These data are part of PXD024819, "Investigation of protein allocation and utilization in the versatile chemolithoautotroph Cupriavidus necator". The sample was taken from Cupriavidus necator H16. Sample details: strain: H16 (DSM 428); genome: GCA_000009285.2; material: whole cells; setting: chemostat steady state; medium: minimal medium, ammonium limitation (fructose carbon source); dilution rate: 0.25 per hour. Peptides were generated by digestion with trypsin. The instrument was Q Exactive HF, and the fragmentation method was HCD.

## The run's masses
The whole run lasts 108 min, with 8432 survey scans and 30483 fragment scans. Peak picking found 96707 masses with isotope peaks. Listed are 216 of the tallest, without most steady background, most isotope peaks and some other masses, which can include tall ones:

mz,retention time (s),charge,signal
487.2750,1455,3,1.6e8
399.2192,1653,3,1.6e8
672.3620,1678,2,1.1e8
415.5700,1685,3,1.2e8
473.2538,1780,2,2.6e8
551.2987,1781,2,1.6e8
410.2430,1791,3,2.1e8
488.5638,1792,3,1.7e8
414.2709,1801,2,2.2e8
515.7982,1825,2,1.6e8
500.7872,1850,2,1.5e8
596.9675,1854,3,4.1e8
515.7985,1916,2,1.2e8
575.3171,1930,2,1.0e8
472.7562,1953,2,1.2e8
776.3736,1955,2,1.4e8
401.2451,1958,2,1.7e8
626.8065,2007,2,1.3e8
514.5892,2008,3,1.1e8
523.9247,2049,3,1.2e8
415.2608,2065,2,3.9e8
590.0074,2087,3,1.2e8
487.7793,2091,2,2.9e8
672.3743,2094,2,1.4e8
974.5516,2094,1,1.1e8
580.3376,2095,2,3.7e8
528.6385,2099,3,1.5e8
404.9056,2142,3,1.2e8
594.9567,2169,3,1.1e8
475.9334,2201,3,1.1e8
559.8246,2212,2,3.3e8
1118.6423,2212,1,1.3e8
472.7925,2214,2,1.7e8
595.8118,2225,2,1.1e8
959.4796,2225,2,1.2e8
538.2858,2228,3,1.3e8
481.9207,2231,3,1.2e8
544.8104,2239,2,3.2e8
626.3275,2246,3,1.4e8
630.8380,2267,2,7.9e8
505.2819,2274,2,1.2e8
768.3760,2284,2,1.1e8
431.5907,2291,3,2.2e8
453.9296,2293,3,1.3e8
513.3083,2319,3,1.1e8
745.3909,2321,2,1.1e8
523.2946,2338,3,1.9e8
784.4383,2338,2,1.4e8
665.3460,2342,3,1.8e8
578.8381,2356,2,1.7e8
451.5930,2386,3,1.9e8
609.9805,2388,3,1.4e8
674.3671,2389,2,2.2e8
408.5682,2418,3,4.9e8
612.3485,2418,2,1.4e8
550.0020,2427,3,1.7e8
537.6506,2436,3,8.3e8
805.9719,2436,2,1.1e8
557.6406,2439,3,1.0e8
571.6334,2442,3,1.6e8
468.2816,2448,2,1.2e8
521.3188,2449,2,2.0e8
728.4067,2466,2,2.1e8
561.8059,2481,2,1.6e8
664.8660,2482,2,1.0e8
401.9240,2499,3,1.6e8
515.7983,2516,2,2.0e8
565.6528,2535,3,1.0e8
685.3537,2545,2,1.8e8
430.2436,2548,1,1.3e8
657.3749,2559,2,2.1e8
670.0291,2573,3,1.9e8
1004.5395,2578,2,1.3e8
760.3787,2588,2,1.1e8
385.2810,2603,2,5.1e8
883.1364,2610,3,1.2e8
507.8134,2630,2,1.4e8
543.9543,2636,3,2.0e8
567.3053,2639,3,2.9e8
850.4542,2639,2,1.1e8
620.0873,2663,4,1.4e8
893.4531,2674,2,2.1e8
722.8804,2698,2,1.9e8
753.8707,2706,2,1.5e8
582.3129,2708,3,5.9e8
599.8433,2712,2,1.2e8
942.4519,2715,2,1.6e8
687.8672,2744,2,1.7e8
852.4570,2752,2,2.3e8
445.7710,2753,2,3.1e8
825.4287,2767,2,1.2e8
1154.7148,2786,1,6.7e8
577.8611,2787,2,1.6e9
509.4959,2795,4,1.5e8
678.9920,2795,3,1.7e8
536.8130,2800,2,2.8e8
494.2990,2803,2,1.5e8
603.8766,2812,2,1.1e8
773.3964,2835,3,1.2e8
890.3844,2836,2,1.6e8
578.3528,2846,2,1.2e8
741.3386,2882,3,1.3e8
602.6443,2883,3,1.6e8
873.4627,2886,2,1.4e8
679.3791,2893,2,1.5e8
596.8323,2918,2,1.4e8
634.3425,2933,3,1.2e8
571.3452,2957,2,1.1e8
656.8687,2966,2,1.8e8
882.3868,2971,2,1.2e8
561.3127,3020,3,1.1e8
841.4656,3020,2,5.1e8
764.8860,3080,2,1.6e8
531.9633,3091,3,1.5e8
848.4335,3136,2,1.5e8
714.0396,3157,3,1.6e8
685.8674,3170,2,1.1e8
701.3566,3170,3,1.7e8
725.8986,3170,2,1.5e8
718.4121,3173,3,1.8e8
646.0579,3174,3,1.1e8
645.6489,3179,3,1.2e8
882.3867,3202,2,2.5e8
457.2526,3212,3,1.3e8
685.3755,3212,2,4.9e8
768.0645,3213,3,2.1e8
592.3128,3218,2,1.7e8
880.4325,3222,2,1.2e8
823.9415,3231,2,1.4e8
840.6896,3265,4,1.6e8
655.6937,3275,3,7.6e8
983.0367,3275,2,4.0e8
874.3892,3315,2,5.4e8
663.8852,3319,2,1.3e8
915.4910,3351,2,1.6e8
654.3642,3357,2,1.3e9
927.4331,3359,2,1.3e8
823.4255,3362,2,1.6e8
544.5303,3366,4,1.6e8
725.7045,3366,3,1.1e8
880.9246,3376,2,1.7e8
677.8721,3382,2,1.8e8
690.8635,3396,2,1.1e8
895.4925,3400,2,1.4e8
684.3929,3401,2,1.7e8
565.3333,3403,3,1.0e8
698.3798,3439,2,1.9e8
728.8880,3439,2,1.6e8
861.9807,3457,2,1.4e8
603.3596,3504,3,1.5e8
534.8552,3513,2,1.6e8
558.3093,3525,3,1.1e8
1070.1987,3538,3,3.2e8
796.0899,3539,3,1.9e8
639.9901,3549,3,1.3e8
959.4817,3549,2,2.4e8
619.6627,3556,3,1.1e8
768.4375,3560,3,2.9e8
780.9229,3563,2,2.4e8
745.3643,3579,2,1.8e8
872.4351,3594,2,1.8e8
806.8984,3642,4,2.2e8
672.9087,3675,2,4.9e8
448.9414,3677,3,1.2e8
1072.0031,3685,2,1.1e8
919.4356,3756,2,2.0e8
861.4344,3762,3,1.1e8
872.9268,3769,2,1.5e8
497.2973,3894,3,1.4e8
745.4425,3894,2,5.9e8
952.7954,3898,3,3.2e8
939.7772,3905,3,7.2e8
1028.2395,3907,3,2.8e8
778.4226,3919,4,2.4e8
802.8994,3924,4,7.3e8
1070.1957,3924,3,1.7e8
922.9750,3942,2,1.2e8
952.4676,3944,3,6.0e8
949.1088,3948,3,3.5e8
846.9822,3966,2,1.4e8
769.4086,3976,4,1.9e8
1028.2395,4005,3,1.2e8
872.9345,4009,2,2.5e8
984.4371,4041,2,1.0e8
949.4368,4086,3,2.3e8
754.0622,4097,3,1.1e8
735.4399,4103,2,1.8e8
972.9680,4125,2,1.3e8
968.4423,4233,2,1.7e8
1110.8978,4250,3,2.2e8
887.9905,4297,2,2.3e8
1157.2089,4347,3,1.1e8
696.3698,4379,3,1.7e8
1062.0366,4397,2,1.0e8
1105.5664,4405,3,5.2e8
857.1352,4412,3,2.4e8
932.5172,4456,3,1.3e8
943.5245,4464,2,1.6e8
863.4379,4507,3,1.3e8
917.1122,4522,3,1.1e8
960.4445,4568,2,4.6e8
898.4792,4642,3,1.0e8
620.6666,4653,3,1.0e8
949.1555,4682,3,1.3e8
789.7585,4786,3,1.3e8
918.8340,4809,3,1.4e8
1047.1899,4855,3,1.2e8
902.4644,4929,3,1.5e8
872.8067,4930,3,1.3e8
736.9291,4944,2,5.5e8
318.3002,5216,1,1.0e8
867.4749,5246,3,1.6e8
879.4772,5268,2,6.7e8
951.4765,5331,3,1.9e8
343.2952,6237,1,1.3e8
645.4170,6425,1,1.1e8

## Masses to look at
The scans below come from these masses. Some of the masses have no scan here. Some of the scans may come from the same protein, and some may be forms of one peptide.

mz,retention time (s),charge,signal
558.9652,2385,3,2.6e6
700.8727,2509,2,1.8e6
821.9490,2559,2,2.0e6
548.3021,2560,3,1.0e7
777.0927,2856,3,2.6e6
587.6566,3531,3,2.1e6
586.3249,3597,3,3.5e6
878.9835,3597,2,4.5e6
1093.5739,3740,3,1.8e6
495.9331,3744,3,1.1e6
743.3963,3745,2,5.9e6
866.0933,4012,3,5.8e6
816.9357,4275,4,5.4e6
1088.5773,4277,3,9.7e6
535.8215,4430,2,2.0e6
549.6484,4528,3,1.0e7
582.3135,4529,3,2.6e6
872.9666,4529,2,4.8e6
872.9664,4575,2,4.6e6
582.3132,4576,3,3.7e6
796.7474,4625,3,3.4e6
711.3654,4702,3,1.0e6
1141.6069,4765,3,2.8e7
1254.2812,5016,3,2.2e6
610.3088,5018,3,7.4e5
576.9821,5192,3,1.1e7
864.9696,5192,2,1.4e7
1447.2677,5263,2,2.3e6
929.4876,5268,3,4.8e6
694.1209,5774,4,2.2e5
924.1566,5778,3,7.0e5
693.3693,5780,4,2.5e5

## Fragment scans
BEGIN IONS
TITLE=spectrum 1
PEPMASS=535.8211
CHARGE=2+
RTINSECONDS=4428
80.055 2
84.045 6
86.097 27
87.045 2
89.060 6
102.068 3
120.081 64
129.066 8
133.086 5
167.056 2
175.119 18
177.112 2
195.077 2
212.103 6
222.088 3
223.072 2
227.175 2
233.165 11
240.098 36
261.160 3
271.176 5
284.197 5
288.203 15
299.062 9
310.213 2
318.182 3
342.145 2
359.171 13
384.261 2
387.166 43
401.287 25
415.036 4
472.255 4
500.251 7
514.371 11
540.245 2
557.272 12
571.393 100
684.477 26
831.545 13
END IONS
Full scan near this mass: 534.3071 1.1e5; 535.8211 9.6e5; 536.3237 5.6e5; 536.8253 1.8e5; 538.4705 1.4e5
Labelled peaks: 175.12 [y1 +R], 288.20 [y2 +L], 401.29 [y3 +I], 514.37 [y4 +L], 571.39 [y5 +G], 684.48 [y6 +L], 831.55 [y7 +F], 240.10 [b2 +(pyro)-QQ], 387.17 [b3 +F], 500.25 [b4 +L], 557.27 [b5 +G], 271.18 [y2-NH3], 384.26 [y3-NH3], 222.09 [b2-H2O], 223.07 [b2-NH3], 540.25 [b5-NH3], 84.05 [a1], 212.10 [a2], 359.17 [a3], 472.26 [a4], 227.18 [internal-LI], 233.17 [internal-FL-CO], 261.16 [internal-FL], 284.20 [internal-LGL], 318.18 [internal-FLG], 86.10 [imm L/I], 120.08 [imm F]
Interpretation: (pyro)-QQFLGLILR - very strong
Source protein: Aminomethyltransferase (gcvT, Q0K5P5)

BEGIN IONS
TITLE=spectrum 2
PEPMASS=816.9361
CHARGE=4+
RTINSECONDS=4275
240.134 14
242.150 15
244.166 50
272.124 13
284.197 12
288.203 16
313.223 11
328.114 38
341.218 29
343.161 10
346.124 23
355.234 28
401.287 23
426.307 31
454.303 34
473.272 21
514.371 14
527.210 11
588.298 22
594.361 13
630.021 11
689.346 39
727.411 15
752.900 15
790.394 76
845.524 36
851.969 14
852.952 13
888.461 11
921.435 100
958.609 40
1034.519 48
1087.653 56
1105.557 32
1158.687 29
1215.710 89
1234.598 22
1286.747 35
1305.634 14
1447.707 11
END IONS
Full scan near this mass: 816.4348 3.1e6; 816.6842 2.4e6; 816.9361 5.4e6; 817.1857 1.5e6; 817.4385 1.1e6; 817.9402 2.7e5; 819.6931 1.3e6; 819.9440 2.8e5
Labelled peaks: 244.17 [y2 +PK], 473.27 [y4 +TQ], 588.30 [y5 +D], 689.35 [y6 +T], 790.39 [y7 +T], 921.44 [y8 +M], 1034.52 [y9 +I], 1105.56 [y10 +A], 1234.60 [y11 +E], 1305.63 [y12 +A], 1447.71 [y14 +AA], 284.20 [b3 +LVA], 341.22 [b4 +G], 454.30 [b5 +L], 851.97 [b17++], 313.22 [a4], 426.31 [a5], 240.13 [internal-PAA], 242.15 [internal-AGL], 272.12 [internal-AAE], 343.16 [internal-AAAE]
Interpretation: LVAGLPAAIANAKPDNWLAAAEAIMTTDTQPK at M+2 - strong
Source protein: Arginine biosynthesis bifunctional protein ArgJ (argJ, Q0K6N4)

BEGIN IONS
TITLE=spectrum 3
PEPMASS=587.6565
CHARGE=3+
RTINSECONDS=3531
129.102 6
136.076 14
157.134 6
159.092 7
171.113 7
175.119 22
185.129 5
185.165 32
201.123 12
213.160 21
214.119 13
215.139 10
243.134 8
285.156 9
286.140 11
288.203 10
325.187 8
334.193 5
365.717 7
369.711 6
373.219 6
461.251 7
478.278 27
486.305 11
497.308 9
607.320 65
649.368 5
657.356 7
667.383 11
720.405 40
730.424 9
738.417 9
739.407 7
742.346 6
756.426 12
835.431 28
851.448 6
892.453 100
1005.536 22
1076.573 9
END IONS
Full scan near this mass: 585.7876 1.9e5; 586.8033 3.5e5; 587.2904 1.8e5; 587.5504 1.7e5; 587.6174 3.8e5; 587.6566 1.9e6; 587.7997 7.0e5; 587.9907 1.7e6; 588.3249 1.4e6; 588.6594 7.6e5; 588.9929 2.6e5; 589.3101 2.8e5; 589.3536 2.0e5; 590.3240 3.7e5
Labelled peaks: 175.12 [y1 +R], 288.20 [y2 +I], 478.28 [y3 +W(kyn)], 607.32 [y4 +E], 720.41 [y5 +I], 835.43 [y6 +D], 892.45 [y7 +G], 1005.54 [y8 +L], 1076.57 [y9 +A], 213.16 [b2 +LV], 497.31 [b5 +VNA], 756.43 [b8 +STA], 461.25 [y3-NH3], 667.38 [b7-H2O], 738.42 [b8-H2O], 185.17 [a2], 157.13 [internal-AL-CO], 171.11 [internal-LG], 185.13 [internal-AL], 214.12 [internal-VN], 215.14 [internal-IE-CO], 243.13 [internal-IE], 285.16 [internal-VNA], 286.14 [internal-LGD], 159.09 [imm W]
Interpretation: LVVNASTALGDIEW(kyn)IR - strong
Source protein: Aminomethyltransferase (gcvT, Q0K5P5)

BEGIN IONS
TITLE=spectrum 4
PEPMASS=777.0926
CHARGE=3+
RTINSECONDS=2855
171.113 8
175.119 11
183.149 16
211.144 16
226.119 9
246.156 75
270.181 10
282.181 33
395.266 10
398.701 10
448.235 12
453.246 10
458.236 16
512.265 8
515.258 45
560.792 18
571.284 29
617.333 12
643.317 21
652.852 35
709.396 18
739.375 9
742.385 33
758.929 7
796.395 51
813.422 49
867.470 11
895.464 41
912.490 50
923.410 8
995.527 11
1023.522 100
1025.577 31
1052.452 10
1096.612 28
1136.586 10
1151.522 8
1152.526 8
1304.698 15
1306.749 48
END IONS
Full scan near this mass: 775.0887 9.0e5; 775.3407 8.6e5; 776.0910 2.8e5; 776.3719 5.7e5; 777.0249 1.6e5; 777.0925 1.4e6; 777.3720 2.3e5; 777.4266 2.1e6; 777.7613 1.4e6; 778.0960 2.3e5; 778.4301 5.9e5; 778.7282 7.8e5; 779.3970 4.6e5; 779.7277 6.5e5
Labelled peaks: 175.12 [y1 +R], 246.16 [y2 +A], 458.24 [y4 +PN(deam)], 515.26 [y5 +G], 643.32 [y6 +Q], 742.39 [y7 +V], 813.42 [y8 +A], 912.49 [y9 +V], 1025.58 [y10 +I], 1096.61 [y11 +A], 1306.75 [y13 +PL], 571.28 [b5], 739.38 [b7 +PA], 796.40 [b8 +G], 398.70 [b8++], 895.46 [b9 +V], 448.24 [b9++], 1023.52 [b10 +Q], 512.27 [b10++], 560.79 [b11++ +P], 617.33 [b12++ +L], 1304.70 [b13 +A], 652.85 [b13++], 709.40 [b14++ +I], 758.93 [b15++ +V], 867.47 [a9], 995.53 [a10], 171.11 [internal-VA], 183.15 [internal-PL-CO], 211.14 [internal-PL], 226.12 [internal-QP], 270.18 [internal-VAV], 282.18 [internal-PLA], 395.27 [internal-PLAI], 453.25 [internal-PAGVQ]
Interpretation: REDVAPAGVQPLAIVAVQGPN(deam)AR - very strong
Source protein: Aminomethyltransferase (gcvT, Q0K5P5)

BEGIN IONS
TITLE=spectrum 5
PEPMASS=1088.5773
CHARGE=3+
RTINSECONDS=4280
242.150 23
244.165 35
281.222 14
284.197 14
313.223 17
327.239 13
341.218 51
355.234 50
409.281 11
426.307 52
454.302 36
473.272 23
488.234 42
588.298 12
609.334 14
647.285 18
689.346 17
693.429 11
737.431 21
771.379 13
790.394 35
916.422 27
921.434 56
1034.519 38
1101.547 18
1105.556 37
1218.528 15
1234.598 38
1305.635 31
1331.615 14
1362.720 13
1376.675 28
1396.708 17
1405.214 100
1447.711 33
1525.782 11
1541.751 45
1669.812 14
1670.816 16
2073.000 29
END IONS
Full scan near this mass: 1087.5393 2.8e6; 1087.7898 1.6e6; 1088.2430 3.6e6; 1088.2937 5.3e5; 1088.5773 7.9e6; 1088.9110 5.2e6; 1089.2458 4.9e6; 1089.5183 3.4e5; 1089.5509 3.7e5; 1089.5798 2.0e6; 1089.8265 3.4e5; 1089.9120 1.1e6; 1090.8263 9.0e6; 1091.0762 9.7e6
Labelled peaks: 244.17 [y2 +PK], 473.27 [y4 +TQ], 588.30 [y5 +D], 689.35 [y6 +T], 790.39 [y7 +T], 921.43 [y8 +M], 1034.52 [y9 +I], 1105.56 [y10 +A], 1234.60 [y11 +E], 1305.64 [y12 +A], 1376.68 [y13 +A], 1447.71 [y14 +A], 2073.00 [y19], 1405.21 [y27++], 1525.78 [y30++ +AGL], 284.20 [b3 +LVA], 341.22 [b4 +G], 454.30 [b5 +L], 693.43 [b8 +PAA], 1396.71 [y27-NH3++], 313.22 [a4], 426.31 [a5], 242.15 [internal-AGL]
Interpretation: LVAGLPAAIANAKPDNWLAAAEAIMTTDTQPK at M+1 - very strong
Source protein: Arginine biosynthesis bifunctional protein ArgJ (argJ, Q0K6N4)

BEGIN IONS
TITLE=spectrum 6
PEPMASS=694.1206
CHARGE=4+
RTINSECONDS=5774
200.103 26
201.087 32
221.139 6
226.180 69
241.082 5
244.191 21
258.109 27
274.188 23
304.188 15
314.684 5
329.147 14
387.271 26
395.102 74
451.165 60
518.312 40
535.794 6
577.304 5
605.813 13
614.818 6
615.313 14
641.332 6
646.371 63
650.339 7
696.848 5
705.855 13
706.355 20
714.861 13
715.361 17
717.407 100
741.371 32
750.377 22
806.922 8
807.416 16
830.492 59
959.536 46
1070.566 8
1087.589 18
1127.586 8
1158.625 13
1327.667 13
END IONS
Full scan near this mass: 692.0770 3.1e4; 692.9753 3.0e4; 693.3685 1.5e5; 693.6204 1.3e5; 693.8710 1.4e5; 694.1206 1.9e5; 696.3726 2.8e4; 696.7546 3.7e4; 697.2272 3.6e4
Labelled peaks: 274.19 [y2 +VR], 387.27 [y3 +I], 518.31 [y4 +M], 646.37 [y5 +Q], 717.41 [y6 +A], 830.49 [y7 +L], 959.54 [y8 +E], 1087.59 [y9 +Q], 1158.63 [y10 +A], 201.09 [b2 +AE], 258.11 [b3 +G], 1327.67 [b13], 714.86 [b14++ +T], 750.38 [b15++ +A], 806.92 [b16++ +L], 1070.57 [y9-NH3], 535.79 [y9-NH3++], 705.86 [b14-H2O++], 706.36 [b14-NH3++], 741.37 [b15-H2O++], 200.10 [internal-AQ], 329.15 [internal-AQE], 715.36 [b14++ 13C], 807.42 [b16++ 13C]
Interpretation: AEGPAFEALRDAVTALAQELAQMIVR at M+3 - very strong
Source protein: Arginine biosynthesis bifunctional protein ArgJ (argJ, Q0K6N4)

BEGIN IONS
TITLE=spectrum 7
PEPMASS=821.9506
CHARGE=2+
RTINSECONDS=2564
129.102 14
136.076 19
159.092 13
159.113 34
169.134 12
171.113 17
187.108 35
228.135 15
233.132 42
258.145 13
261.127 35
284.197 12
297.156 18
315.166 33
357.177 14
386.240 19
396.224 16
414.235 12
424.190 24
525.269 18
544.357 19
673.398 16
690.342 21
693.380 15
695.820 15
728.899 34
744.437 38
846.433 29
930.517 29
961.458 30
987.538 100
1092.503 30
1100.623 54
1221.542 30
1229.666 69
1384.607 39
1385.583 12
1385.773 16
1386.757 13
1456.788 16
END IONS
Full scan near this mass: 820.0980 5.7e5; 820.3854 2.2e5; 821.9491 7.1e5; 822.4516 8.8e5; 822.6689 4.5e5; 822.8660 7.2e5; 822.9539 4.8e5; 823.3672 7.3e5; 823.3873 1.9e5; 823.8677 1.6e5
Labelled peaks: 544.36 [y5], 673.40 [y6 +E], 744.44 [y7 +A], 930.52 [y8 +W], 987.54 [y9 +G], 1100.62 [y10 +L], 1229.67 [y11 +E], 693.38 [y13++ +GV], 1456.79 [y14 +A], 728.90 [y14++], 187.11 [b2 +SV], 258.15 [b3 +A], 315.17 [b4 +G], 414.24 [b5 +V], 129.10 [y1-H2O], 297.16 [b4-H2O], 396.22 [b5-H2O], 525.27 [b6-H2O], 159.11 [a2], 386.24 [a5], 171.11 [internal-VA], 228.14 [internal-VAG], 357.18 [internal-AGVE], 159.09 [imm W]
Interpretation: SVAGVELGWAEAGIRK - very strong
Source protein: Arginine biosynthesis bifunctional protein ArgJ (argJ, Q0K6N4)

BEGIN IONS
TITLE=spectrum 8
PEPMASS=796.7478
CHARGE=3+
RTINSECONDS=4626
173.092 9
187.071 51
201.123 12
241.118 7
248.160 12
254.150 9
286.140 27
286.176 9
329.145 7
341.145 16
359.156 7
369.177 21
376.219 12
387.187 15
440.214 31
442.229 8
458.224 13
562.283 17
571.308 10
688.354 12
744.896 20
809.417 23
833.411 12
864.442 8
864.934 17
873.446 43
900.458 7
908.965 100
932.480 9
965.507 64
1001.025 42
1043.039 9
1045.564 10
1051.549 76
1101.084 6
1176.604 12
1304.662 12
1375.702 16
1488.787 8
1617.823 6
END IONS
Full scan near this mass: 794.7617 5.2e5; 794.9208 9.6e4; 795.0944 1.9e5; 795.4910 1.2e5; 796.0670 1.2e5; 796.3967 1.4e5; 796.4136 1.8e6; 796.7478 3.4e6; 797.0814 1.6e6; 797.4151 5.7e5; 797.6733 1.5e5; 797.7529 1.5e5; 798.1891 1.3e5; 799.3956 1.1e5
Labelled peaks: 248.16 [y2 +TK], 376.22 [y4 +GA], 562.28 [y6 +GE], 833.41 [y8 +RD], 932.48 [y9 +V], 1045.56 [y10 +I], 1176.60 [y11 +M], 1304.66 [y12 +Q], 1375.70 [y13 +A], 688.35 [y13++], 1488.79 [y14 +L], 744.90 [y14++], 1617.82 [y15 +E], 809.42 [y15++], 873.45 [y16++ +Q], 908.97 [y17++ +A], 965.51 [y18++ +L], 1001.03 [y19++ +A], 1051.55 [y20++ +T], 1101.08 [y21++ +V], 187.07 [b2 +DA], 286.14 [b3 +V], 387.19 [b4 +T], 458.22 [b5 +A], 571.31 [b6 +L], 864.44 [y16-H2O++], 864.93 [y16-NH3++], 900.46 [y17-NH3++], 1043.04 [y20-NH3++], 369.18 [b4-H2O], 440.21 [b5-H2O], 173.09 [internal-TA], 201.12 [internal-VT], 286.18 [internal-TAL], 329.15 [internal-AQE], 359.16 [internal-EGAT], 442.23 [internal-LAQE]
Interpretation: DAVTALAQELAQMIVRDGEGATK at M+1 - very strong
Source protein: Arginine biosynthesis bifunctional protein ArgJ (argJ, Q0K6N4)

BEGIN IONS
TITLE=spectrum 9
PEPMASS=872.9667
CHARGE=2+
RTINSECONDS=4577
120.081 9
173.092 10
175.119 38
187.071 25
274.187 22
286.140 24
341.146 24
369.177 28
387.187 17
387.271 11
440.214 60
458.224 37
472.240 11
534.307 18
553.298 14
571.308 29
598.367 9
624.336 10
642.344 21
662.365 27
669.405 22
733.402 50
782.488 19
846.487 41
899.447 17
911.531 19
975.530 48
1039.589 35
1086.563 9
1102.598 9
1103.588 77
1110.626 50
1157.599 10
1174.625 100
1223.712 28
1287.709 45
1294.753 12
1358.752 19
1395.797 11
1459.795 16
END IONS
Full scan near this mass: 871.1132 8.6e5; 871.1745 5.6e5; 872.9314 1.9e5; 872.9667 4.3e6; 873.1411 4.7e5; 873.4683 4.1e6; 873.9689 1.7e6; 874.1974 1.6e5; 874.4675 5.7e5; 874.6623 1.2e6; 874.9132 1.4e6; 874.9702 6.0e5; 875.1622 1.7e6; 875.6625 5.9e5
Labelled peaks: 175.12 [y1 +R], 274.19 [y2 +V], 387.27 [y3 +I], 534.31 [y4 +M(ox)], 662.37 [y5 +Q], 733.40 [y6 +A], 846.49 [y7 +L], 975.53 [y8 +E], 1103.59 [y9 +Q], 1174.63 [y10 +A], 1287.71 [y11 +L], 1358.75 [y12 +A], 1459.80 [y13 +T], 187.07 [b2 +DA], 286.14 [b3 +V], 387.19 [b4 +T], 458.22 [b5 +A], 571.31 [b6 +L], 642.34 [b7 +A], 899.45 [b9 +QE], 598.37 [y5-CH4SO], 669.41 [y6-CH4SO], 782.49 [y7-CH4SO], 911.53 [y8-CH4SO], 1039.59 [y9-CH4SO], 1086.56 [y9-NH3], 1110.63 [y10-CH4SO], 1157.60 [y10-NH3], 1223.71 [y11-CH4SO], 1294.75 [y12-CH4SO], 1395.80 [y13-CH4SO], 369.18 [b4-H2O], 440.21 [b5-H2O], 553.30 [b6-H2O], 624.34 [b7-H2O], 173.09 [internal-TA]
Interpretation: DAVTALAQELAQM(ox)IVR - very strong
Source protein: Arginine biosynthesis bifunctional protein ArgJ (argJ, Q0K6N4)

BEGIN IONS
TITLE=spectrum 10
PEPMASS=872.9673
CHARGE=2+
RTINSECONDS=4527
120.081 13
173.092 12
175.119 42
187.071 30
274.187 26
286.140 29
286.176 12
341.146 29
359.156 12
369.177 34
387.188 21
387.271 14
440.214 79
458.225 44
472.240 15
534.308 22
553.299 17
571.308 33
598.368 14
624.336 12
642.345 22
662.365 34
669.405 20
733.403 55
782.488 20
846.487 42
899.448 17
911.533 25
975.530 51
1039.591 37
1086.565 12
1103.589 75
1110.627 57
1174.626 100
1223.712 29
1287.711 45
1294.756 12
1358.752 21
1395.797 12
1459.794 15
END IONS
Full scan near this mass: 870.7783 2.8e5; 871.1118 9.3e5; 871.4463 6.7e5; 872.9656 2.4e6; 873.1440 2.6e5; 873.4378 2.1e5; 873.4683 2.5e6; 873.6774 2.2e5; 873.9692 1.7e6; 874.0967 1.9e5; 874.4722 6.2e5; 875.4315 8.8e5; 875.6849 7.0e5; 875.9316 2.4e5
Same precursor as scan 9. Recurring here: that scan's y6, y7, y8, y9, y10, y11, y12 and y13.
Labelled peaks: 175.12 [y1 +R], 274.19 [y2 +V], 387.27 [y3 +I], 534.31 [y4 +M(ox)], 662.37 [y5 +Q], 733.40 [y6 +A], 846.49 [y7 +L], 975.53 [y8 +E], 1103.59 [y9 +Q], 1174.63 [y10 +A], 1287.71 [y11 +L], 1358.75 [y12 +A], 1459.79 [y13 +T], 187.07 [b2 +DA], 286.14 [b3 +V], 387.19 [b4 +T], 458.23 [b5 +A], 571.31 [b6 +L], 642.35 [b7 +A], 899.45 [b9 +QE], 598.37 [y5-CH4SO], 669.41 [y6-CH4SO], 782.49 [y7-CH4SO], 911.53 [y8-CH4SO], 1039.59 [y9-CH4SO], 1086.57 [y9-NH3], 1110.63 [y10-CH4SO], 1223.71 [y11-CH4SO], 1294.76 [y12-CH4SO], 1395.80 [y13-CH4SO], 369.18 [b4-H2O], 440.21 [b5-H2O], 553.30 [b6-H2O], 624.34 [b7-H2O], 173.09 [internal-TA], 286.18 [internal-TAL]
Interpretation: DAVTALAQELAQM(ox)IVR - very strong
Source protein: Arginine biosynthesis bifunctional protein ArgJ (argJ, Q0K6N4)

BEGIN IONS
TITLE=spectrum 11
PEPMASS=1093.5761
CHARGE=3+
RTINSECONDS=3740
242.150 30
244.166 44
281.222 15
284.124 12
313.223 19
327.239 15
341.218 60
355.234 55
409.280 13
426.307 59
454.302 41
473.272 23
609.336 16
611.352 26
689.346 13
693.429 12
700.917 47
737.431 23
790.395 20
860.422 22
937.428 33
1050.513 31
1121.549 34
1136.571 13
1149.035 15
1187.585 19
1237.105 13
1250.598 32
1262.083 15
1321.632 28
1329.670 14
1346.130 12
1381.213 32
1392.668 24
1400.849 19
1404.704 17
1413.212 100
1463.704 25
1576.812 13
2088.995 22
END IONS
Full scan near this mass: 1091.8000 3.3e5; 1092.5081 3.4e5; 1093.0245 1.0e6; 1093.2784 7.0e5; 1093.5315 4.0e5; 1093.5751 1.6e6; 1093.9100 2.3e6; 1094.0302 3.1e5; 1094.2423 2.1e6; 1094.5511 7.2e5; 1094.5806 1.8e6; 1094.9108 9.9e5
Labelled peaks: 244.17 [y2 +PK], 473.27 [y4 +TQ], 689.35 [y6 +TD], 790.40 [y7 +T], 937.43 [y8 +M(ox)], 1050.51 [y9 +I], 1121.55 [y10 +A], 1250.60 [y11 +E], 1321.63 [y12 +A], 1392.67 [y13 +A], 1463.70 [y14 +A], 2089.00 [y19], 1237.11 [y23++], 1413.21 [y27++], 341.22 [b4], 454.30 [b5 +L], 693.43 [b8 +PAA], 1381.21 [y27-CH4SO++], 1404.70 [y27-NH3++], 313.22 [a4], 426.31 [a5], 242.15 [internal-AGL]
Interpretation: LVAGLPAAIANAKPDNWLAAAEAIM(ox)TTDTQPK - very strong
Source protein: Arginine biosynthesis bifunctional protein ArgJ (argJ, Q0K6N4)

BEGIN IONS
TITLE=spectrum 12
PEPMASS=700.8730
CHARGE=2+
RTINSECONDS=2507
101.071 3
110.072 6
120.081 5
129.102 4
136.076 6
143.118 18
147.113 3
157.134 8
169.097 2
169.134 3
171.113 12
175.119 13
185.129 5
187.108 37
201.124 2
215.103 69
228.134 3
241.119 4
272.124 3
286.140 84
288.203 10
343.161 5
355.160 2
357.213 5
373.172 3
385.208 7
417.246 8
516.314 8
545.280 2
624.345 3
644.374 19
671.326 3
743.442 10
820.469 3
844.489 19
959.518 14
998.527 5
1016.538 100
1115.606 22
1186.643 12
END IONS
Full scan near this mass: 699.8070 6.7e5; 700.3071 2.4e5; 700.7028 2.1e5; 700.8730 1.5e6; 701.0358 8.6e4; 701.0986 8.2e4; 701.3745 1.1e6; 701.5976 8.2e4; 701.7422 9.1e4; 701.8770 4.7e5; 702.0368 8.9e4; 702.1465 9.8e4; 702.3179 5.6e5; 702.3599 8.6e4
Labelled peaks: 175.12 [y1 +R], 288.20 [y2 +I], 417.25 [y3 +E], 516.31 [y4 +V], 644.37 [y5 +Q], 743.44 [y6 +V], 844.49 [y7 +T], 959.52 [y8 +D], 1016.54 [y9 +G], 1115.61 [y10 +V], 1186.64 [y11 +A], 215.10 [b2 +DV], 286.14 [b3 +A], 385.21 [b4 +V], 998.53 [y9-H2O], 187.11 [a2], 357.21 [a4], 143.12 [internal-VA-CO], 171.11 [internal-VA], 201.12 [internal-TV], 228.13 [internal-VQ], 272.12 [internal-VGD], 343.16 [internal-AVGD], 373.17 [internal-VGDT], 101.07 [imm Q]
Interpretation: DVAVGDTVQVEIR - very strong
Source protein: Aminomethyltransferase (gcvT, Q0K5P5)

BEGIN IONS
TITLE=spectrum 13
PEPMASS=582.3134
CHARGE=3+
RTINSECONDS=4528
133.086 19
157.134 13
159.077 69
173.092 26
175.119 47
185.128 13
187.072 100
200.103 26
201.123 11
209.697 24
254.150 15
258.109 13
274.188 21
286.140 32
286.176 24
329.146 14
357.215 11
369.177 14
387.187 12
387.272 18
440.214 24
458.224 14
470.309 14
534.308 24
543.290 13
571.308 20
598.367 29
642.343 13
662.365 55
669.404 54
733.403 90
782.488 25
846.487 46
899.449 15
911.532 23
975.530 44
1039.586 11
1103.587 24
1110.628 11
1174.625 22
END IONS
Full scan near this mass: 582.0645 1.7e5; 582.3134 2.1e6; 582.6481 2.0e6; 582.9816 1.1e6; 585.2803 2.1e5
Same neutral mass as scan 9, at another charge. The peaks in common include scan 9's y3, y4, y5, y6, y7, y8, y9 and y10.
Labelled peaks: 175.12 [y1 +R], 274.19 [y2 +V], 387.27 [y3 +I], 534.31 [y4 +M(ox)], 662.37 [y5 +Q], 733.40 [y6 +A], 846.49 [y7 +L], 975.53 [y8 +E], 1103.59 [y9 +Q], 1174.63 [y10 +A], 187.07 [b2 +DA], 286.14 [b3 +V], 387.19 [b4 +T], 458.22 [b5 +A], 571.31 [b6 +L], 642.34 [b7 +A], 899.45 [b9 +QE], 470.31 [y4-CH4SO], 598.37 [y5-CH4SO], 669.40 [y6-CH4SO], 782.49 [y7-CH4SO], 911.53 [y8-CH4SO], 1039.59 [y9-CH4SO], 543.29 [y9-H2O++], 1110.63 [y10-CH4SO], 369.18 [b4-H2O], 440.21 [b5-H2O], 159.08 [a2], 157.13 [internal-AL-CO], 173.09 [internal-TA], 185.13 [internal-AL], 200.10 [internal-AQ], 201.12 [internal-VT], 258.11 [internal-QE], 286.18 [internal-TAL], 329.15 [internal-AQE], 357.22 [internal-TALA]
Interpretation: DAVTALAQELAQM(ox)IVR - very strong
Source protein: Arginine biosynthesis bifunctional protein ArgJ (argJ, Q0K6N4)

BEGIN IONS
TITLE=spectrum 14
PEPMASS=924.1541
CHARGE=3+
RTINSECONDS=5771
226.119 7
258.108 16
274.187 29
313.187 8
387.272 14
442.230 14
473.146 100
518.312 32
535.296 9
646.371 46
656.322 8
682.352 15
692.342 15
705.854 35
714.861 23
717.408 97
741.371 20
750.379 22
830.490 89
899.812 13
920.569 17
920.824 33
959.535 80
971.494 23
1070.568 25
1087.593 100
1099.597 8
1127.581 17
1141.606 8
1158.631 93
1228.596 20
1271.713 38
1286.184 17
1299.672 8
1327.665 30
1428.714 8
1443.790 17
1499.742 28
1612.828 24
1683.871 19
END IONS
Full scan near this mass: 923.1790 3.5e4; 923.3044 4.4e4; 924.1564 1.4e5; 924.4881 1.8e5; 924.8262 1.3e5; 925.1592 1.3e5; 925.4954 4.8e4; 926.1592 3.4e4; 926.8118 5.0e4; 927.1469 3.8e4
Labelled peaks: 274.19 [y2 +VR], 387.27 [y3 +I], 518.31 [y4 +M], 646.37 [y5 +Q], 717.41 [y6 +A], 830.49 [y7 +L], 959.54 [y8 +E], 1087.59 [y9 +Q], 1158.63 [y10 +A], 1271.71 [y11 +L], 1443.79 [y13 +TA], 1099.60 [y20++], 258.11 [b3 +AEG], 1228.60 [b12], 1327.67 [b13 +V], 1428.71 [b14 +T], 714.86 [b14++], 1499.74 [b15 +A], 750.38 [b15++], 1612.83 [b16 +L], 1683.87 [b17 +A], 1070.57 [y9-NH3], 535.30 [y9-H2O++], 1141.61 [y10-NH3], 705.85 [b14-H2O++], 741.37 [b15-H2O++], 1299.67 [a13], 226.12 [internal-GPA], 313.19 [internal-LAQ], 442.23 [internal-LAQE]
Interpretation: AEGPAFEALRDAVTALAQELAQMIVR - very strong
Source protein: Arginine biosynthesis bifunctional protein ArgJ (argJ, Q0K6N4)

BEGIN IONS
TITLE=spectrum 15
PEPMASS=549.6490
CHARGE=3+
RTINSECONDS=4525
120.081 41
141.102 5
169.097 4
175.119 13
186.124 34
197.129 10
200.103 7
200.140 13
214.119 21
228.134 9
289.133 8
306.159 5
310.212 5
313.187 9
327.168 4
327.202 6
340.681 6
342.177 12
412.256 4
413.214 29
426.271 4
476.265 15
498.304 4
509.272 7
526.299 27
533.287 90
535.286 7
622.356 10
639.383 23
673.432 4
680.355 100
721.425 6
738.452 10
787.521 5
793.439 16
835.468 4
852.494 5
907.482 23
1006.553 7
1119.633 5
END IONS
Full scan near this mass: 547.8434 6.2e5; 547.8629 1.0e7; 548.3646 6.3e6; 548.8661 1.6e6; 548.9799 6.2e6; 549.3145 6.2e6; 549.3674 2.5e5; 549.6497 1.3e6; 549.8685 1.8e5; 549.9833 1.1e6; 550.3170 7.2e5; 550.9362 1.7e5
Labelled peaks: 175.12 [y1 +R], 186.12 [y3++ +PV], 228.13 [b3 +VAG], 327.20 [b4 +V], 526.30 [b6 +AQ], 509.27 [b6-NH3], 200.14 [a3], 498.30 [a6]
Interpretation: VAGVAQAVPANLGQPVR - moderate
Source protein: Efflux transporter periplasmic adaptor subunit (BJN34_34345, A0A1U9V395), if the peptide is right
Looks chimeric with: NVQAILVNIFGGIMR, charge 3, m/z 548.98; its peaks: 214.12 [b2], 306.16 [y2], 342.18 [b3], 413.21 [b4], 476.27 [y4], 533.29 [y5], 639.38 [b6], 680.36 [y6], 738.45 [b7], 793.44 [y7], 852.49 [b8], 907.48 [y8], 1006.55 [y9], 1119.63 [y10]

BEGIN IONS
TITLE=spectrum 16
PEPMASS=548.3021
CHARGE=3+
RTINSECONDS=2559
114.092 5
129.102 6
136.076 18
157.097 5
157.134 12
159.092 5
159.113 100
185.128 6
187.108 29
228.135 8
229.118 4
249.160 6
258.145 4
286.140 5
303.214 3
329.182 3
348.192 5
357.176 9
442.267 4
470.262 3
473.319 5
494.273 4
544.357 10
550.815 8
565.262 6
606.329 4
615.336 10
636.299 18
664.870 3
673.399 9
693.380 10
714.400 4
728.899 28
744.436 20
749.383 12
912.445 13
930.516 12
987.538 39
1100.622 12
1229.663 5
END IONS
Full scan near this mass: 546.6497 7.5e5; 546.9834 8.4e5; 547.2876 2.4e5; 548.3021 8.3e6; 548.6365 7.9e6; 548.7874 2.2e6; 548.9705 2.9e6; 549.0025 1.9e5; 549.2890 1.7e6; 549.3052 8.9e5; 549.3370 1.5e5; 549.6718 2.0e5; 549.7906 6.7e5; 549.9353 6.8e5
Same neutral mass as scan 7, in a different charge state and at about the same time. Shared peaks include that scan's y6, y7, y8, y9, y10, y11, y13++ and y14++.
Labelled peaks: 303.21 [y2 +RK], 473.32 [y4 +GI], 544.36 [y5 +A], 673.40 [y6 +E], 744.44 [y7 +A], 930.52 [y8 +W], 987.54 [y9 +G], 494.27 [y9++], 1100.62 [y10 +L], 550.82 [y10++], 1229.66 [y11 +E], 615.34 [y11++], 664.87 [y12++ +V], 693.38 [y13++ +G], 728.90 [y14++ +A], 187.11 [b2 +SV], 258.15 [b3 +A], 129.10 [y1-H2O], 606.33 [y11-H2O++], 159.11 [a2], 157.10 [internal-GV], 228.14 [internal-VAG], 229.12 [internal-VE], 286.14 [internal-GVE], 357.18 [internal-AGVE], 159.09 [imm W]
Interpretation: SVAGVELGWAEAGIRK - very strong
Source protein: Arginine biosynthesis bifunctional protein ArgJ (argJ, Q0K6N4)

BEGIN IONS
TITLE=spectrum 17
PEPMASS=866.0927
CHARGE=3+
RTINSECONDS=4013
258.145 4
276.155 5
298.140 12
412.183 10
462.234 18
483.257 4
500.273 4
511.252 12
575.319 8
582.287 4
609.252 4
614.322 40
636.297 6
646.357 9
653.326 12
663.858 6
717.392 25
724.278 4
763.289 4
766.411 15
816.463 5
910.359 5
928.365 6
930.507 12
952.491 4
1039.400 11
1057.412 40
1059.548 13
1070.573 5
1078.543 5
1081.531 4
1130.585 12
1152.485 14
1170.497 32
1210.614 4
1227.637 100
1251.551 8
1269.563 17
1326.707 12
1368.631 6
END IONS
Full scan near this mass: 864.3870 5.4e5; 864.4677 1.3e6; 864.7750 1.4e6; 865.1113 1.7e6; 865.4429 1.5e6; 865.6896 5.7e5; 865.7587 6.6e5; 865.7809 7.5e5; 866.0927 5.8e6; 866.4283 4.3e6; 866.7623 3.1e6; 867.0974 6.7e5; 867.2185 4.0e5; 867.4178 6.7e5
Labelled peaks: 276.16 [y2 +EK], 462.23 [y3 +W], 575.32 [y4 +I], 646.36 [y5 +A], 717.39 [y6 +A], 816.46 [y7 +V], 930.51 [y8 +N], 1059.55 [y9 +E], 1130.59 [y10 +A], 1227.64 [y11 +P], 614.32 [y11++], 1326.71 [y12 +V], 663.86 [y12++], 609.25 [b6], 724.28 [b7 +D], 928.37 [b9 +GF], 1057.41 [b10 +E], 1170.50 [b11 +L], 1269.56 [b12 +V], 1368.63 [b13 +V], 258.15 [y2-H2O], 1210.61 [y11-NH3], 763.29 [b8-H2O], 910.36 [b9-H2O], 1039.40 [b10-H2O], 1152.49 [b11-H2O], 1251.55 [b12-H2O], 298.14 [internal-PAE], 412.18 [internal-PAEN], 511.25 [internal-PAENV], 582.29 [internal-PAENVA]
Interpretation: TGYTGEDGFELVVPAENVAAIWEK at M+1 - very strong
Source protein: Aminomethyltransferase (gcvT, Q0K5P5)

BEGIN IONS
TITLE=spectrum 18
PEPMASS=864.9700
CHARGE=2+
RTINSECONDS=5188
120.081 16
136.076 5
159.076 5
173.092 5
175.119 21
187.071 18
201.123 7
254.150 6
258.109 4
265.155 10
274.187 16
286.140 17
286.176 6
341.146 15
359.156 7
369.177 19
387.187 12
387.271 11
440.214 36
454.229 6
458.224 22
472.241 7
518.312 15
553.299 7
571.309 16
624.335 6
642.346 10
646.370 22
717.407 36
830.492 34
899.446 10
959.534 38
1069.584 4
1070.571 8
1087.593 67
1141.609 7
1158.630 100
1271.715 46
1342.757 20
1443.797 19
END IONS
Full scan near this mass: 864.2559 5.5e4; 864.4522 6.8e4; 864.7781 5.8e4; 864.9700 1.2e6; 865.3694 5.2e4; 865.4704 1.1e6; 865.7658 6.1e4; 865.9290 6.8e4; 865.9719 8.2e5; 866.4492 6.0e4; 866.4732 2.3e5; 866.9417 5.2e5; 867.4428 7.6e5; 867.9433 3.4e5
Against scan 13, the neutral mass is about 15.99 Da lighter. Shared peaks include that scan's b4, b5, b6, b7, b9, y1, y2 and y3. Shifted by that mass: that scan's y4 to 518.31, y5 to 646.37, y6 to 717.41, y7 to 830.49, y8 to 959.53.
Labelled peaks: 175.12 [y1 +R], 274.19 [y2 +V], 387.27 [y3 +I], 518.31 [y4 +M], 646.37 [y5 +Q], 717.41 [y6 +A], 830.49 [y7 +L], 959.53 [y8 +E], 1087.59 [y9 +Q], 1158.63 [y10 +A], 1271.72 [y11 +L], 1342.76 [y12 +A], 1443.80 [y13 +T], 187.07 [b2 +DA], 286.14 [b3 +V], 387.19 [b4 +T], 458.22 [b5 +A], 571.31 [b6 +L], 642.35 [b7 +A], 899.45 [b9 +QE], 1069.58 [y9-H2O], 1070.57 [y9-NH3], 1141.61 [y10-NH3], 369.18 [b4-H2O], 440.21 [b5-H2O], 553.30 [b6-H2O], 624.34 [b7-H2O], 159.08 [a2], 173.09 [internal-TA], 201.12 [internal-VT], 258.11 [internal-QE], 286.18 [internal-TAL]
Interpretation: DAVTALAQELAQMIVR - very strong
Source protein: Arginine biosynthesis bifunctional protein ArgJ (argJ, Q0K6N4)

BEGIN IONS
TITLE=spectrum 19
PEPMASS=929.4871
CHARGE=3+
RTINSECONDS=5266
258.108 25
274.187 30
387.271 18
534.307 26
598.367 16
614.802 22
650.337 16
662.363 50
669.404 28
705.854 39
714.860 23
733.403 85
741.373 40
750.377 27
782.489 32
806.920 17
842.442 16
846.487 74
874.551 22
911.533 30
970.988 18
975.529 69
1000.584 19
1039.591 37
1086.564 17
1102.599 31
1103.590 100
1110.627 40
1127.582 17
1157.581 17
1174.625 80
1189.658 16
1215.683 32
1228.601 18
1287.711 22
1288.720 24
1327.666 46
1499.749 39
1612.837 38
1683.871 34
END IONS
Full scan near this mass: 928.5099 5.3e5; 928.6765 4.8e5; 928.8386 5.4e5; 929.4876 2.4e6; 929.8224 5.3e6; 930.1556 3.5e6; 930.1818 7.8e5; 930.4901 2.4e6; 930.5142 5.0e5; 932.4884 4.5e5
Relative to scan 14, the neutral mass is about 16.00 Da heavier. The peaks in common include that scan's b13, b14++, b15, b15++, b16, b17, y2 and y3. Moved by the same mass: scan 14's y4 to 534.31, y5 to 662.36, y6 to 733.40, y7 to 846.49, y8 to 975.53.
Labelled peaks: 274.19 [y2 +VR], 387.27 [y3 +I], 534.31 [y4 +M(ox)], 662.36 [y5 +Q], 733.40 [y6 +A], 846.49 [y7 +L], 975.53 [y8 +E], 1103.59 [y9 +Q], 1174.63 [y10 +A], 1287.71 [y11 +L], 258.11 [b3 +AEG], 1228.60 [b12], 614.80 [b12++], 1327.67 [b13 +V], 714.86 [b14++ +T], 1499.75 [b15 +A], 750.38 [b15++], 1612.84 [b16 +L], 806.92 [b16++], 1683.87 [b17 +A], 842.44 [b17++], 970.99 [b19++ +QE], 598.37 [y5-CH4SO], 669.40 [y6-CH4SO], 782.49 [y7-CH4SO], 911.53 [y8-CH4SO], 1039.59 [y9-CH4SO], 1086.56 [y9-NH3], 1110.63 [y10-CH4SO], 705.85 [b14-H2O++], 741.37 [b15-H2O++], 1288.72 [y11 13C]
Interpretation: AEGPAFEALRDAVTALAQELAQM(ox)IVR - very strong
Source protein: Arginine biosynthesis bifunctional protein ArgJ (argJ, Q0K6N4)

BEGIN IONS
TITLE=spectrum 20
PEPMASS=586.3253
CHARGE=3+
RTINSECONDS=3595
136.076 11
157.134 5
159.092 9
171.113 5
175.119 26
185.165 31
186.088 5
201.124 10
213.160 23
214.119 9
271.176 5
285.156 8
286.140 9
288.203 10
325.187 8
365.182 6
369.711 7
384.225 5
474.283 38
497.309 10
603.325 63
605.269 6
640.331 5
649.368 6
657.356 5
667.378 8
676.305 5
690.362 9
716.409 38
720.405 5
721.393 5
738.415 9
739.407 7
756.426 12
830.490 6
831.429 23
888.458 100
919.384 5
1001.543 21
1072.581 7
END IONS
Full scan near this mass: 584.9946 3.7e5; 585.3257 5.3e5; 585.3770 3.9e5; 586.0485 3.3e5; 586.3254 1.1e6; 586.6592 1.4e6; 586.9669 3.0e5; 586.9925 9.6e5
Relative to scan 3, the neutral mass is about 3.99 Da lighter. The peaks in common include scan 3's b2, b5, b8, y1 and y2. Shifted by that mass: that scan's y3 to 474.28, y4 to 603.33, y5 to 716.41, y6 to 831.43, y7 to 888.46.
Labelled peaks: 175.12 [y1 +R], 288.20 [y2 +I], 474.28 [y3 +W], 603.33 [y4 +E], 716.41 [y5 +I], 831.43 [y6 +D], 888.46 [y7 +G], 1001.54 [y8 +L], 1072.58 [y9 +A], 213.16 [b2 +LV], 497.31 [b5 +VNA], 756.43 [b8 +STA], 271.18 [y2-NH3], 667.38 [b7-H2O], 738.42 [b8-H2O], 185.17 [a2], 171.11 [internal-LG], 186.09 [internal-NA], 214.12 [internal-VN], 285.16 [internal-VNA], 286.14 [internal-LGD], 384.23 [internal-VVNA], 159.09 [imm W]
Interpretation: LVVNASTALGDIEWIR - very strong
Source protein: Aminomethyltransferase (gcvT, Q0K5P5)

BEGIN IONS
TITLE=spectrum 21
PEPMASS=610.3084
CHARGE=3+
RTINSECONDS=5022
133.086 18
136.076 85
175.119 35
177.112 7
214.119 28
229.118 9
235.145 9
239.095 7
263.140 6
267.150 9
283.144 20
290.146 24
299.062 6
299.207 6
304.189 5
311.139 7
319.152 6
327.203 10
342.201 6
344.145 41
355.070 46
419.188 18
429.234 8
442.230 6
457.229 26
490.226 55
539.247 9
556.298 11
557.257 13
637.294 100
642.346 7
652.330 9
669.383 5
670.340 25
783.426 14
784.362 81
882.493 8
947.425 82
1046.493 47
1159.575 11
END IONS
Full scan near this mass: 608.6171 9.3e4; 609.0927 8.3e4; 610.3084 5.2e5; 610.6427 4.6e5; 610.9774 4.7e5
Labelled peaks: 175.12 [y1 +R], 290.15 [y2 +D], 419.19 [y3 +E], 490.23 [y4 +A], 637.29 [y5 +F], 319.15 [y5++], 784.36 [y6 +F], 947.43 [y7 +Y], 1046.49 [y8 +V], 1159.58 [y9 +I], 214.12 [b3 +GGV], 327.20 [b4 +I], 442.23 [b5 +D], 557.26 [b6 +D], 670.34 [b7 +L], 783.43 [b8 +I], 882.49 [b9 +V], 539.25 [b6-H2O], 652.33 [b7-H2O], 299.21 [a4], 642.35 [a7], 229.12 [internal-ID], 235.15 [internal-VY-CO], 263.14 [internal-VY], 283.14 [internal-YF-CO], 311.14 [internal-YF], 342.20 [internal-DLI], 344.15 [internal-IDD], 457.23 [internal-IDDL], 136.08 [imm Y]
Interpretation: GGVIDDLIVYFFAEDR - very strong
Source protein: Aminomethyltransferase (gcvT, Q0K5P5)

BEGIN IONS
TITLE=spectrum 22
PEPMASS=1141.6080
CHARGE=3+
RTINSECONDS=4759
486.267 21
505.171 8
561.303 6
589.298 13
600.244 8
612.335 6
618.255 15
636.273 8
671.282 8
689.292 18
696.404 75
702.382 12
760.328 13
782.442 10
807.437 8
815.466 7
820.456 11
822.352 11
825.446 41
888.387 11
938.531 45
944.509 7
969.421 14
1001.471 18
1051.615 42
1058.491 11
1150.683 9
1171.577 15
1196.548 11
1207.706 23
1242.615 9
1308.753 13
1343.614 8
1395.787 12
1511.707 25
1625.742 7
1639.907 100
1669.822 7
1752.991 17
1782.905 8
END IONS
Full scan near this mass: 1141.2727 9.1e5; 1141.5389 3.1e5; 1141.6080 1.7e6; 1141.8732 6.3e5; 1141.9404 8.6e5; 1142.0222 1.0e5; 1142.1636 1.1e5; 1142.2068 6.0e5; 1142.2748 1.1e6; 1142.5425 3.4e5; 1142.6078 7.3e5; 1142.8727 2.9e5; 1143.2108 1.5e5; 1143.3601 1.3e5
Labelled peaks: 486.27 [y4], 696.40 [y6 +PL], 825.45 [y7 +E], 938.53 [y8 +L], 1051.62 [y9 +I], 1150.68 [y10 +V], 1207.71 [y11 +G], 1308.75 [y12 +T], 1395.79 [y13 +S], 1639.91 [y15 +PF], 820.46 [y15++], 1752.99 [y16 +L], 505.17 [b5], 618.26 [b6 +L], 689.29 [b7 +A], 760.33 [b8 +A], 888.39 [b9 +Q], 1001.47 [b10 +L], 1058.49 [b11 +G], 1171.58 [b12 +I], 1242.62 [b13 +A], 1669.82 [b17], 1782.91 [b18 +L], 807.44 [y7-H2O], 600.24 [b6-H2O], 671.28 [b7-H2O], 589.30 [internal-PFSTGV]
Interpretation: ASC(cam)DALAAQLGIAAEQVLPFSTGVILEPLPVDR at M+1 - very strong
Source protein: Arginine biosynthesis bifunctional protein ArgJ (argJ, Q0K6N4)

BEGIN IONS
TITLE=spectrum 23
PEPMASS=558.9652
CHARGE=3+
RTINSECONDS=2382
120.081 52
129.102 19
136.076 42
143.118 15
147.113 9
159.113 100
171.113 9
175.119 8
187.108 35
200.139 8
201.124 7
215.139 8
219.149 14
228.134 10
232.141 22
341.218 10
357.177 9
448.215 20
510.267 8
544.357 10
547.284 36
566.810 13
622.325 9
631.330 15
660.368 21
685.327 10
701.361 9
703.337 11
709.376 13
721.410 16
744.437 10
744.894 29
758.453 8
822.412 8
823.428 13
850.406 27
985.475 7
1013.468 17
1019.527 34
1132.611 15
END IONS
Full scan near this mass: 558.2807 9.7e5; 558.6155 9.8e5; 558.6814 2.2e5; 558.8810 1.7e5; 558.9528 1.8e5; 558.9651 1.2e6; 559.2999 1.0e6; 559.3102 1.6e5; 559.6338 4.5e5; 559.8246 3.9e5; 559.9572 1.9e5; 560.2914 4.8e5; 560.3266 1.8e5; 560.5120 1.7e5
Against scan 7, the neutral mass is about 31.99 Da heavier. Shared peaks include scan 7's b2, y5 and y7. Moved by the same mass, divided by the ion's charge: scan 7's y9 to 1019.53, y10 to 1132.61, y13++ to 709.38, y14++ to 744.89.
Labelled peaks: 147.11 [y1 +K], 544.36 [y5], 744.44 [y7 +AE], 1019.53 [y9 +GW(diox)], 510.27 [y9++], 1132.61 [y10 +L], 566.81 [y10++], 631.33 [y11++ +E], 709.38 [y13++ +GV], 744.89 [y14++ +A], 187.11 [b2 +SV], 129.10 [y1-H2O], 200.14 [y3-NH3++], 622.33 [y11-H2O++], 159.11 [a2], 143.12 [internal-VA-CO], 171.11 [internal-VA], 228.13 [internal-VAG], 357.18 [internal-AGVE]
Interpretation: SVAGVELGW(diox)AEAGIRK - strong
Source protein: Arginine biosynthesis bifunctional protein ArgJ (argJ, Q0K6N4)

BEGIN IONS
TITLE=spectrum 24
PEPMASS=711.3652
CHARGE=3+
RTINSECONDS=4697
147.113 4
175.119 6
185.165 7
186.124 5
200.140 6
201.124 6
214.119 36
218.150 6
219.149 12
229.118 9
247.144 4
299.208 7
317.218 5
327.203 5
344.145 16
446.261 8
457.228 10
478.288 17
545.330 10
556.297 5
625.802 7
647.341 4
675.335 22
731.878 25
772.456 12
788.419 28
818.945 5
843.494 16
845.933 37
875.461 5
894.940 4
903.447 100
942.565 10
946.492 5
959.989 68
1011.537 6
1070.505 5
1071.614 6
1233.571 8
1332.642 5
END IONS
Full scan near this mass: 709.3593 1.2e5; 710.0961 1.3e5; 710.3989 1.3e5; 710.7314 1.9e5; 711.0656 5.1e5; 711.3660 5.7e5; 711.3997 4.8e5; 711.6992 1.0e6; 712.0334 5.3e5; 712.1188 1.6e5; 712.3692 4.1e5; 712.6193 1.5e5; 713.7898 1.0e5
Against scan 21, the neutral mass is about 303.17 Da heavier. The peaks in common include that scan's b3, b4 and y1.
Labelled peaks: 175.12 [y1 +R], 478.29 [y3 +RF], 625.80 [y9++], 675.34 [y10++ +V], 731.88 [y11++ +I], 788.42 [y12++ +L], 845.93 [y13++ +D], 903.45 [y14++ +D], 959.99 [y15++ +I], 214.12 [b3 +GGV], 327.20 [b4 +I], 1070.51 [y8-NH3], 1233.57 [y9-NH3], 1332.64 [y10-NH3], 894.94 [y14-NH3++], 186.12 [a3], 299.21 [a4], 201.12 [internal-ID-CO], 229.12 [internal-ID], 344.15 [internal-IDD], 457.23 [internal-IDDL]
Interpretation: GGVIDDLIVYFFAEDRFR - very strong
Source protein: Aminomethyltransferase (gcvT, Q0K5P5)

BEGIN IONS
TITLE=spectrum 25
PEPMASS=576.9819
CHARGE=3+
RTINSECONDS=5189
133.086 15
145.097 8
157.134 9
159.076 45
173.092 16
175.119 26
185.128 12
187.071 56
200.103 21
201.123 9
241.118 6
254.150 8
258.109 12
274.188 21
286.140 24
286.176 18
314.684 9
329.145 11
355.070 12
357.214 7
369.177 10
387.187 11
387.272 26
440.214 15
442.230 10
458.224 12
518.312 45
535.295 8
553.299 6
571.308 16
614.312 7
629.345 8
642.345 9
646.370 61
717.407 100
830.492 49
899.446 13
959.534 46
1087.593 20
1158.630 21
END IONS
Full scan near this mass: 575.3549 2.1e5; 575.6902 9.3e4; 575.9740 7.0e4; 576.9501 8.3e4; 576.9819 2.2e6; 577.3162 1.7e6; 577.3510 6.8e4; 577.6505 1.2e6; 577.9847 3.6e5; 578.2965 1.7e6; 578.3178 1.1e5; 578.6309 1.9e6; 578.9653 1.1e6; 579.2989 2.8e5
The same neutral mass as scan 18, at another charge and at about the same time. Shared peaks include scan 18's y3, y4, y5, y6, y7, y8, y9 and y10.
Labelled peaks: 175.12 [y1 +R], 274.19 [y2 +V], 387.27 [y3 +I], 518.31 [y4 +M], 646.37 [y5 +Q], 717.41 [y6 +A], 830.49 [y7 +L], 959.53 [y8 +E], 1087.59 [y9 +Q], 1158.63 [y10 +A], 187.07 [b2 +DA], 286.14 [b3 +V], 387.19 [b4 +T], 458.22 [b5 +A], 571.31 [b6 +L], 642.35 [b7 +A], 899.45 [b9 +QE], 629.35 [y5-NH3], 535.30 [y9-H2O++], 369.18 [b4-H2O], 440.21 [b5-H2O], 553.30 [b6-H2O], 159.08 [a2], 145.10 [internal-TA-CO], 157.13 [internal-AL-CO], 173.09 [internal-TA], 185.13 [internal-AL], 200.10 [internal-AQ], 201.12 [internal-VT], 258.11 [internal-QE], 286.18 [internal-TAL], 329.15 [internal-AQE], 357.21 [internal-TALA], 442.23 [internal-LAQE]
Interpretation: DAVTALAQELAQMIVR - very strong
Source protein: Arginine biosynthesis bifunctional protein ArgJ (argJ, Q0K6N4)

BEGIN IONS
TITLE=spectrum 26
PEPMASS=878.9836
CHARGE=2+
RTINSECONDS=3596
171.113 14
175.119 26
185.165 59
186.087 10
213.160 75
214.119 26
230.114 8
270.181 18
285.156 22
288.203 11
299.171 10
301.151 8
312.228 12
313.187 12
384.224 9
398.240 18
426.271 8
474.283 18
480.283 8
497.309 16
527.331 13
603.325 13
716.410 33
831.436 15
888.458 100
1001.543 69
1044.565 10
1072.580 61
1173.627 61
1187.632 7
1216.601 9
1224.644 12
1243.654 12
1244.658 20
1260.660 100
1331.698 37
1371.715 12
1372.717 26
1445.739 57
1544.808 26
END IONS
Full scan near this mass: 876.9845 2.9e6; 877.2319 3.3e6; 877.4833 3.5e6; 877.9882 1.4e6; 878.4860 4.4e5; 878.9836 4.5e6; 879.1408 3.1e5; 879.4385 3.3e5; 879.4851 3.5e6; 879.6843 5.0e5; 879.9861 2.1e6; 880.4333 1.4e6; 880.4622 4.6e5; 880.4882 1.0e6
The same neutral mass as scan 20, at another charge and at about the same time. Recurring here: scan 20's y2, y3, y4, y5, y6, y7, y8 and y9.
Labelled peaks: 175.12 [y1 +R], 288.20 [y2 +I], 474.28 [y3 +W], 603.33 [y4 +E], 716.41 [y5 +I], 831.44 [y6 +D], 888.46 [y7 +G], 1001.54 [y8 +L], 1072.58 [y9 +A], 1173.63 [y10 +T], 1260.66 [y11 +S], 1331.70 [y12 +A], 1445.74 [y13 +N], 1544.81 [y14 +V], 213.16 [b2 +LV], 312.23 [b3 +V], 426.27 [b4 +N], 497.31 [b5 +A], 480.28 [b5-NH3], 185.17 [a2], 171.11 [internal-LG], 186.09 [internal-NA], 214.12 [internal-VN], 285.16 [internal-VNA], 313.19 [internal-VVN], 384.22 [internal-VVNA]
Interpretation: LVVNASTALGDIEWIR - very strong
Source protein: Aminomethyltransferase (gcvT, Q0K5P5)

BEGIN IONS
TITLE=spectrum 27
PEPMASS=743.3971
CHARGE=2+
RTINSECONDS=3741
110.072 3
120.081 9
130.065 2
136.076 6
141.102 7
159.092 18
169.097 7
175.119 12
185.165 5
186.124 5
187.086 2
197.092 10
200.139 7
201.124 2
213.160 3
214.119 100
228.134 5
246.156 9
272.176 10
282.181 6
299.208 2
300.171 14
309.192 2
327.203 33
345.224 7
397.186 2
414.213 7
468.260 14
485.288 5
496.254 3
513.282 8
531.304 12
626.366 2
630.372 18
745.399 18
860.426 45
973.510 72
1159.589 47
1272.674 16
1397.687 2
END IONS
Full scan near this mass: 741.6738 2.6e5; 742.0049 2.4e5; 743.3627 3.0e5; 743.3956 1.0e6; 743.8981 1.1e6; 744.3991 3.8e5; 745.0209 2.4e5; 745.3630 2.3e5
Labelled peaks: 175.12 [y1 +R], 246.16 [y2 +A], 345.22 [y3 +V], 531.30 [y4 +W], 630.37 [y5 +V], 745.40 [y6 +D], 860.43 [y7 +D], 973.51 [y8 +L], 1159.59 [y9 +W], 1272.67 [y10 +L], 214.12 [b2 +VN], 327.20 [b3 +L], 513.28 [b4 +W], 626.37 [b5 +L], 197.09 [b2-NH3], 309.19 [b3-H2O], 496.25 [b4-NH3], 186.12 [a2], 299.21 [a3], 485.29 [a4], 200.14 [internal-NL-CO], 228.13 [internal-NL], 272.18 [internal-LW-CO], 300.17 [internal-LW], 414.21 [internal-NLW], 159.09 [imm W]
Interpretation: VNLWLDDVWVAR - very strong
Source protein: Arginine biosynthesis bifunctional protein ArgJ (argJ, Q0K6N4)

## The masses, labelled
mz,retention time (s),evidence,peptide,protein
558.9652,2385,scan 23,SVAGVELGW(diox)AEAGIRK,argJ
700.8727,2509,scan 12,DVAVGDTVQVEIR,gcvT
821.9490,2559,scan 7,SVAGVELGWAEAGIRK,argJ
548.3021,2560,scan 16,SVAGVELGWAEAGIRK,argJ
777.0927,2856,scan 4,REDVAPAGVQPLAIVAVQGPN(deam)AR,gcvT
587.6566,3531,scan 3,LVVNASTALGDIEW(kyn)IR,gcvT
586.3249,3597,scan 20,LVVNASTALGDIEWIR,gcvT
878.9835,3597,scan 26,LVVNASTALGDIEWIR,gcvT
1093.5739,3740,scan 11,LVAGLPAAIANAKPDNWLAAAEAIM(ox)TTDTQPK,argJ
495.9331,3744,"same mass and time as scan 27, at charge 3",VNLWLDDVWVAR,argJ
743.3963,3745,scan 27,VNLWLDDVWVAR,argJ
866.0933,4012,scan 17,TGYTGEDGFELVVPAENVAAIWEK at M+1,gcvT
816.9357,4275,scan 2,LVAGLPAAIANAKPDNWLAAAEAIMTTDTQPK at M+2,argJ
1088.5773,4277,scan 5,LVAGLPAAIANAKPDNWLAAAEAIMTTDTQPK at M+1,argJ
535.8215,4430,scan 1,(pyro)-QQFLGLILR,gcvT
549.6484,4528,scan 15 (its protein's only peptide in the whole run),VAGVAQAVPANLGQPVR (uncertain),"Efflux transporter periplasmic adaptor subunit (A0A1U9V395), if the peptide is right (rests on one peptide)"
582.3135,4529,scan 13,DAVTALAQELAQM(ox)IVR,argJ
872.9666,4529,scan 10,DAVTALAQELAQM(ox)IVR,argJ
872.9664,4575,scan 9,DAVTALAQELAQM(ox)IVR,argJ
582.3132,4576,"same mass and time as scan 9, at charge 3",DAVTALAQELAQM(ox)IVR,argJ
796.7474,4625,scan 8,DAVTALAQELAQMIVRDGEGATK at M+1,argJ
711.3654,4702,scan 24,GGVIDDLIVYFFAEDRFR,gcvT
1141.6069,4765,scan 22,ASC(cam)DALAAQLGIAAEQVLPFSTGVILEPLPVDR at M+1,argJ
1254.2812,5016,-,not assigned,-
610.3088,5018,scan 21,GGVIDDLIVYFFAEDR,gcvT
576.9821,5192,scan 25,DAVTALAQELAQMIVR,argJ
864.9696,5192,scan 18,DAVTALAQELAQMIVR,argJ
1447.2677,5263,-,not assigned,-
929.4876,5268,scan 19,AEGPAFEALRDAVTALAQELAQM(ox)IVR,argJ
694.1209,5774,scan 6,AEGPAFEALRDAVTALAQELAQMIVR at M+3,argJ
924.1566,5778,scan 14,AEGPAFEALRDAVTALAQELAQMIVR,argJ
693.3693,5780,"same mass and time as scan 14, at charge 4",AEGPAFEALRDAVTALAQELAQMIVR,argJ

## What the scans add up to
- Scans 1, 3, 4, 12, 17, 20, 21, 24 and 26: 7 peptides of Aminomethyltransferase (gcvT, Q0K5P5). These scans cover residues 94-127, 143-165, 202-225, 291-299 and 341-353 of its 375 residues.
- Scans 2, 5, 6, 7, 8, 9, 10, 11, 13, 14, 16, 18, 19, 22, 23, 25 and 27: 7 peptides of Arginine biosynthesis bifunctional protein ArgJ (argJ, Q0K6N4). These scans cover residues 15-30, 98-162, 251-283 and 342-353 of its 408 residues.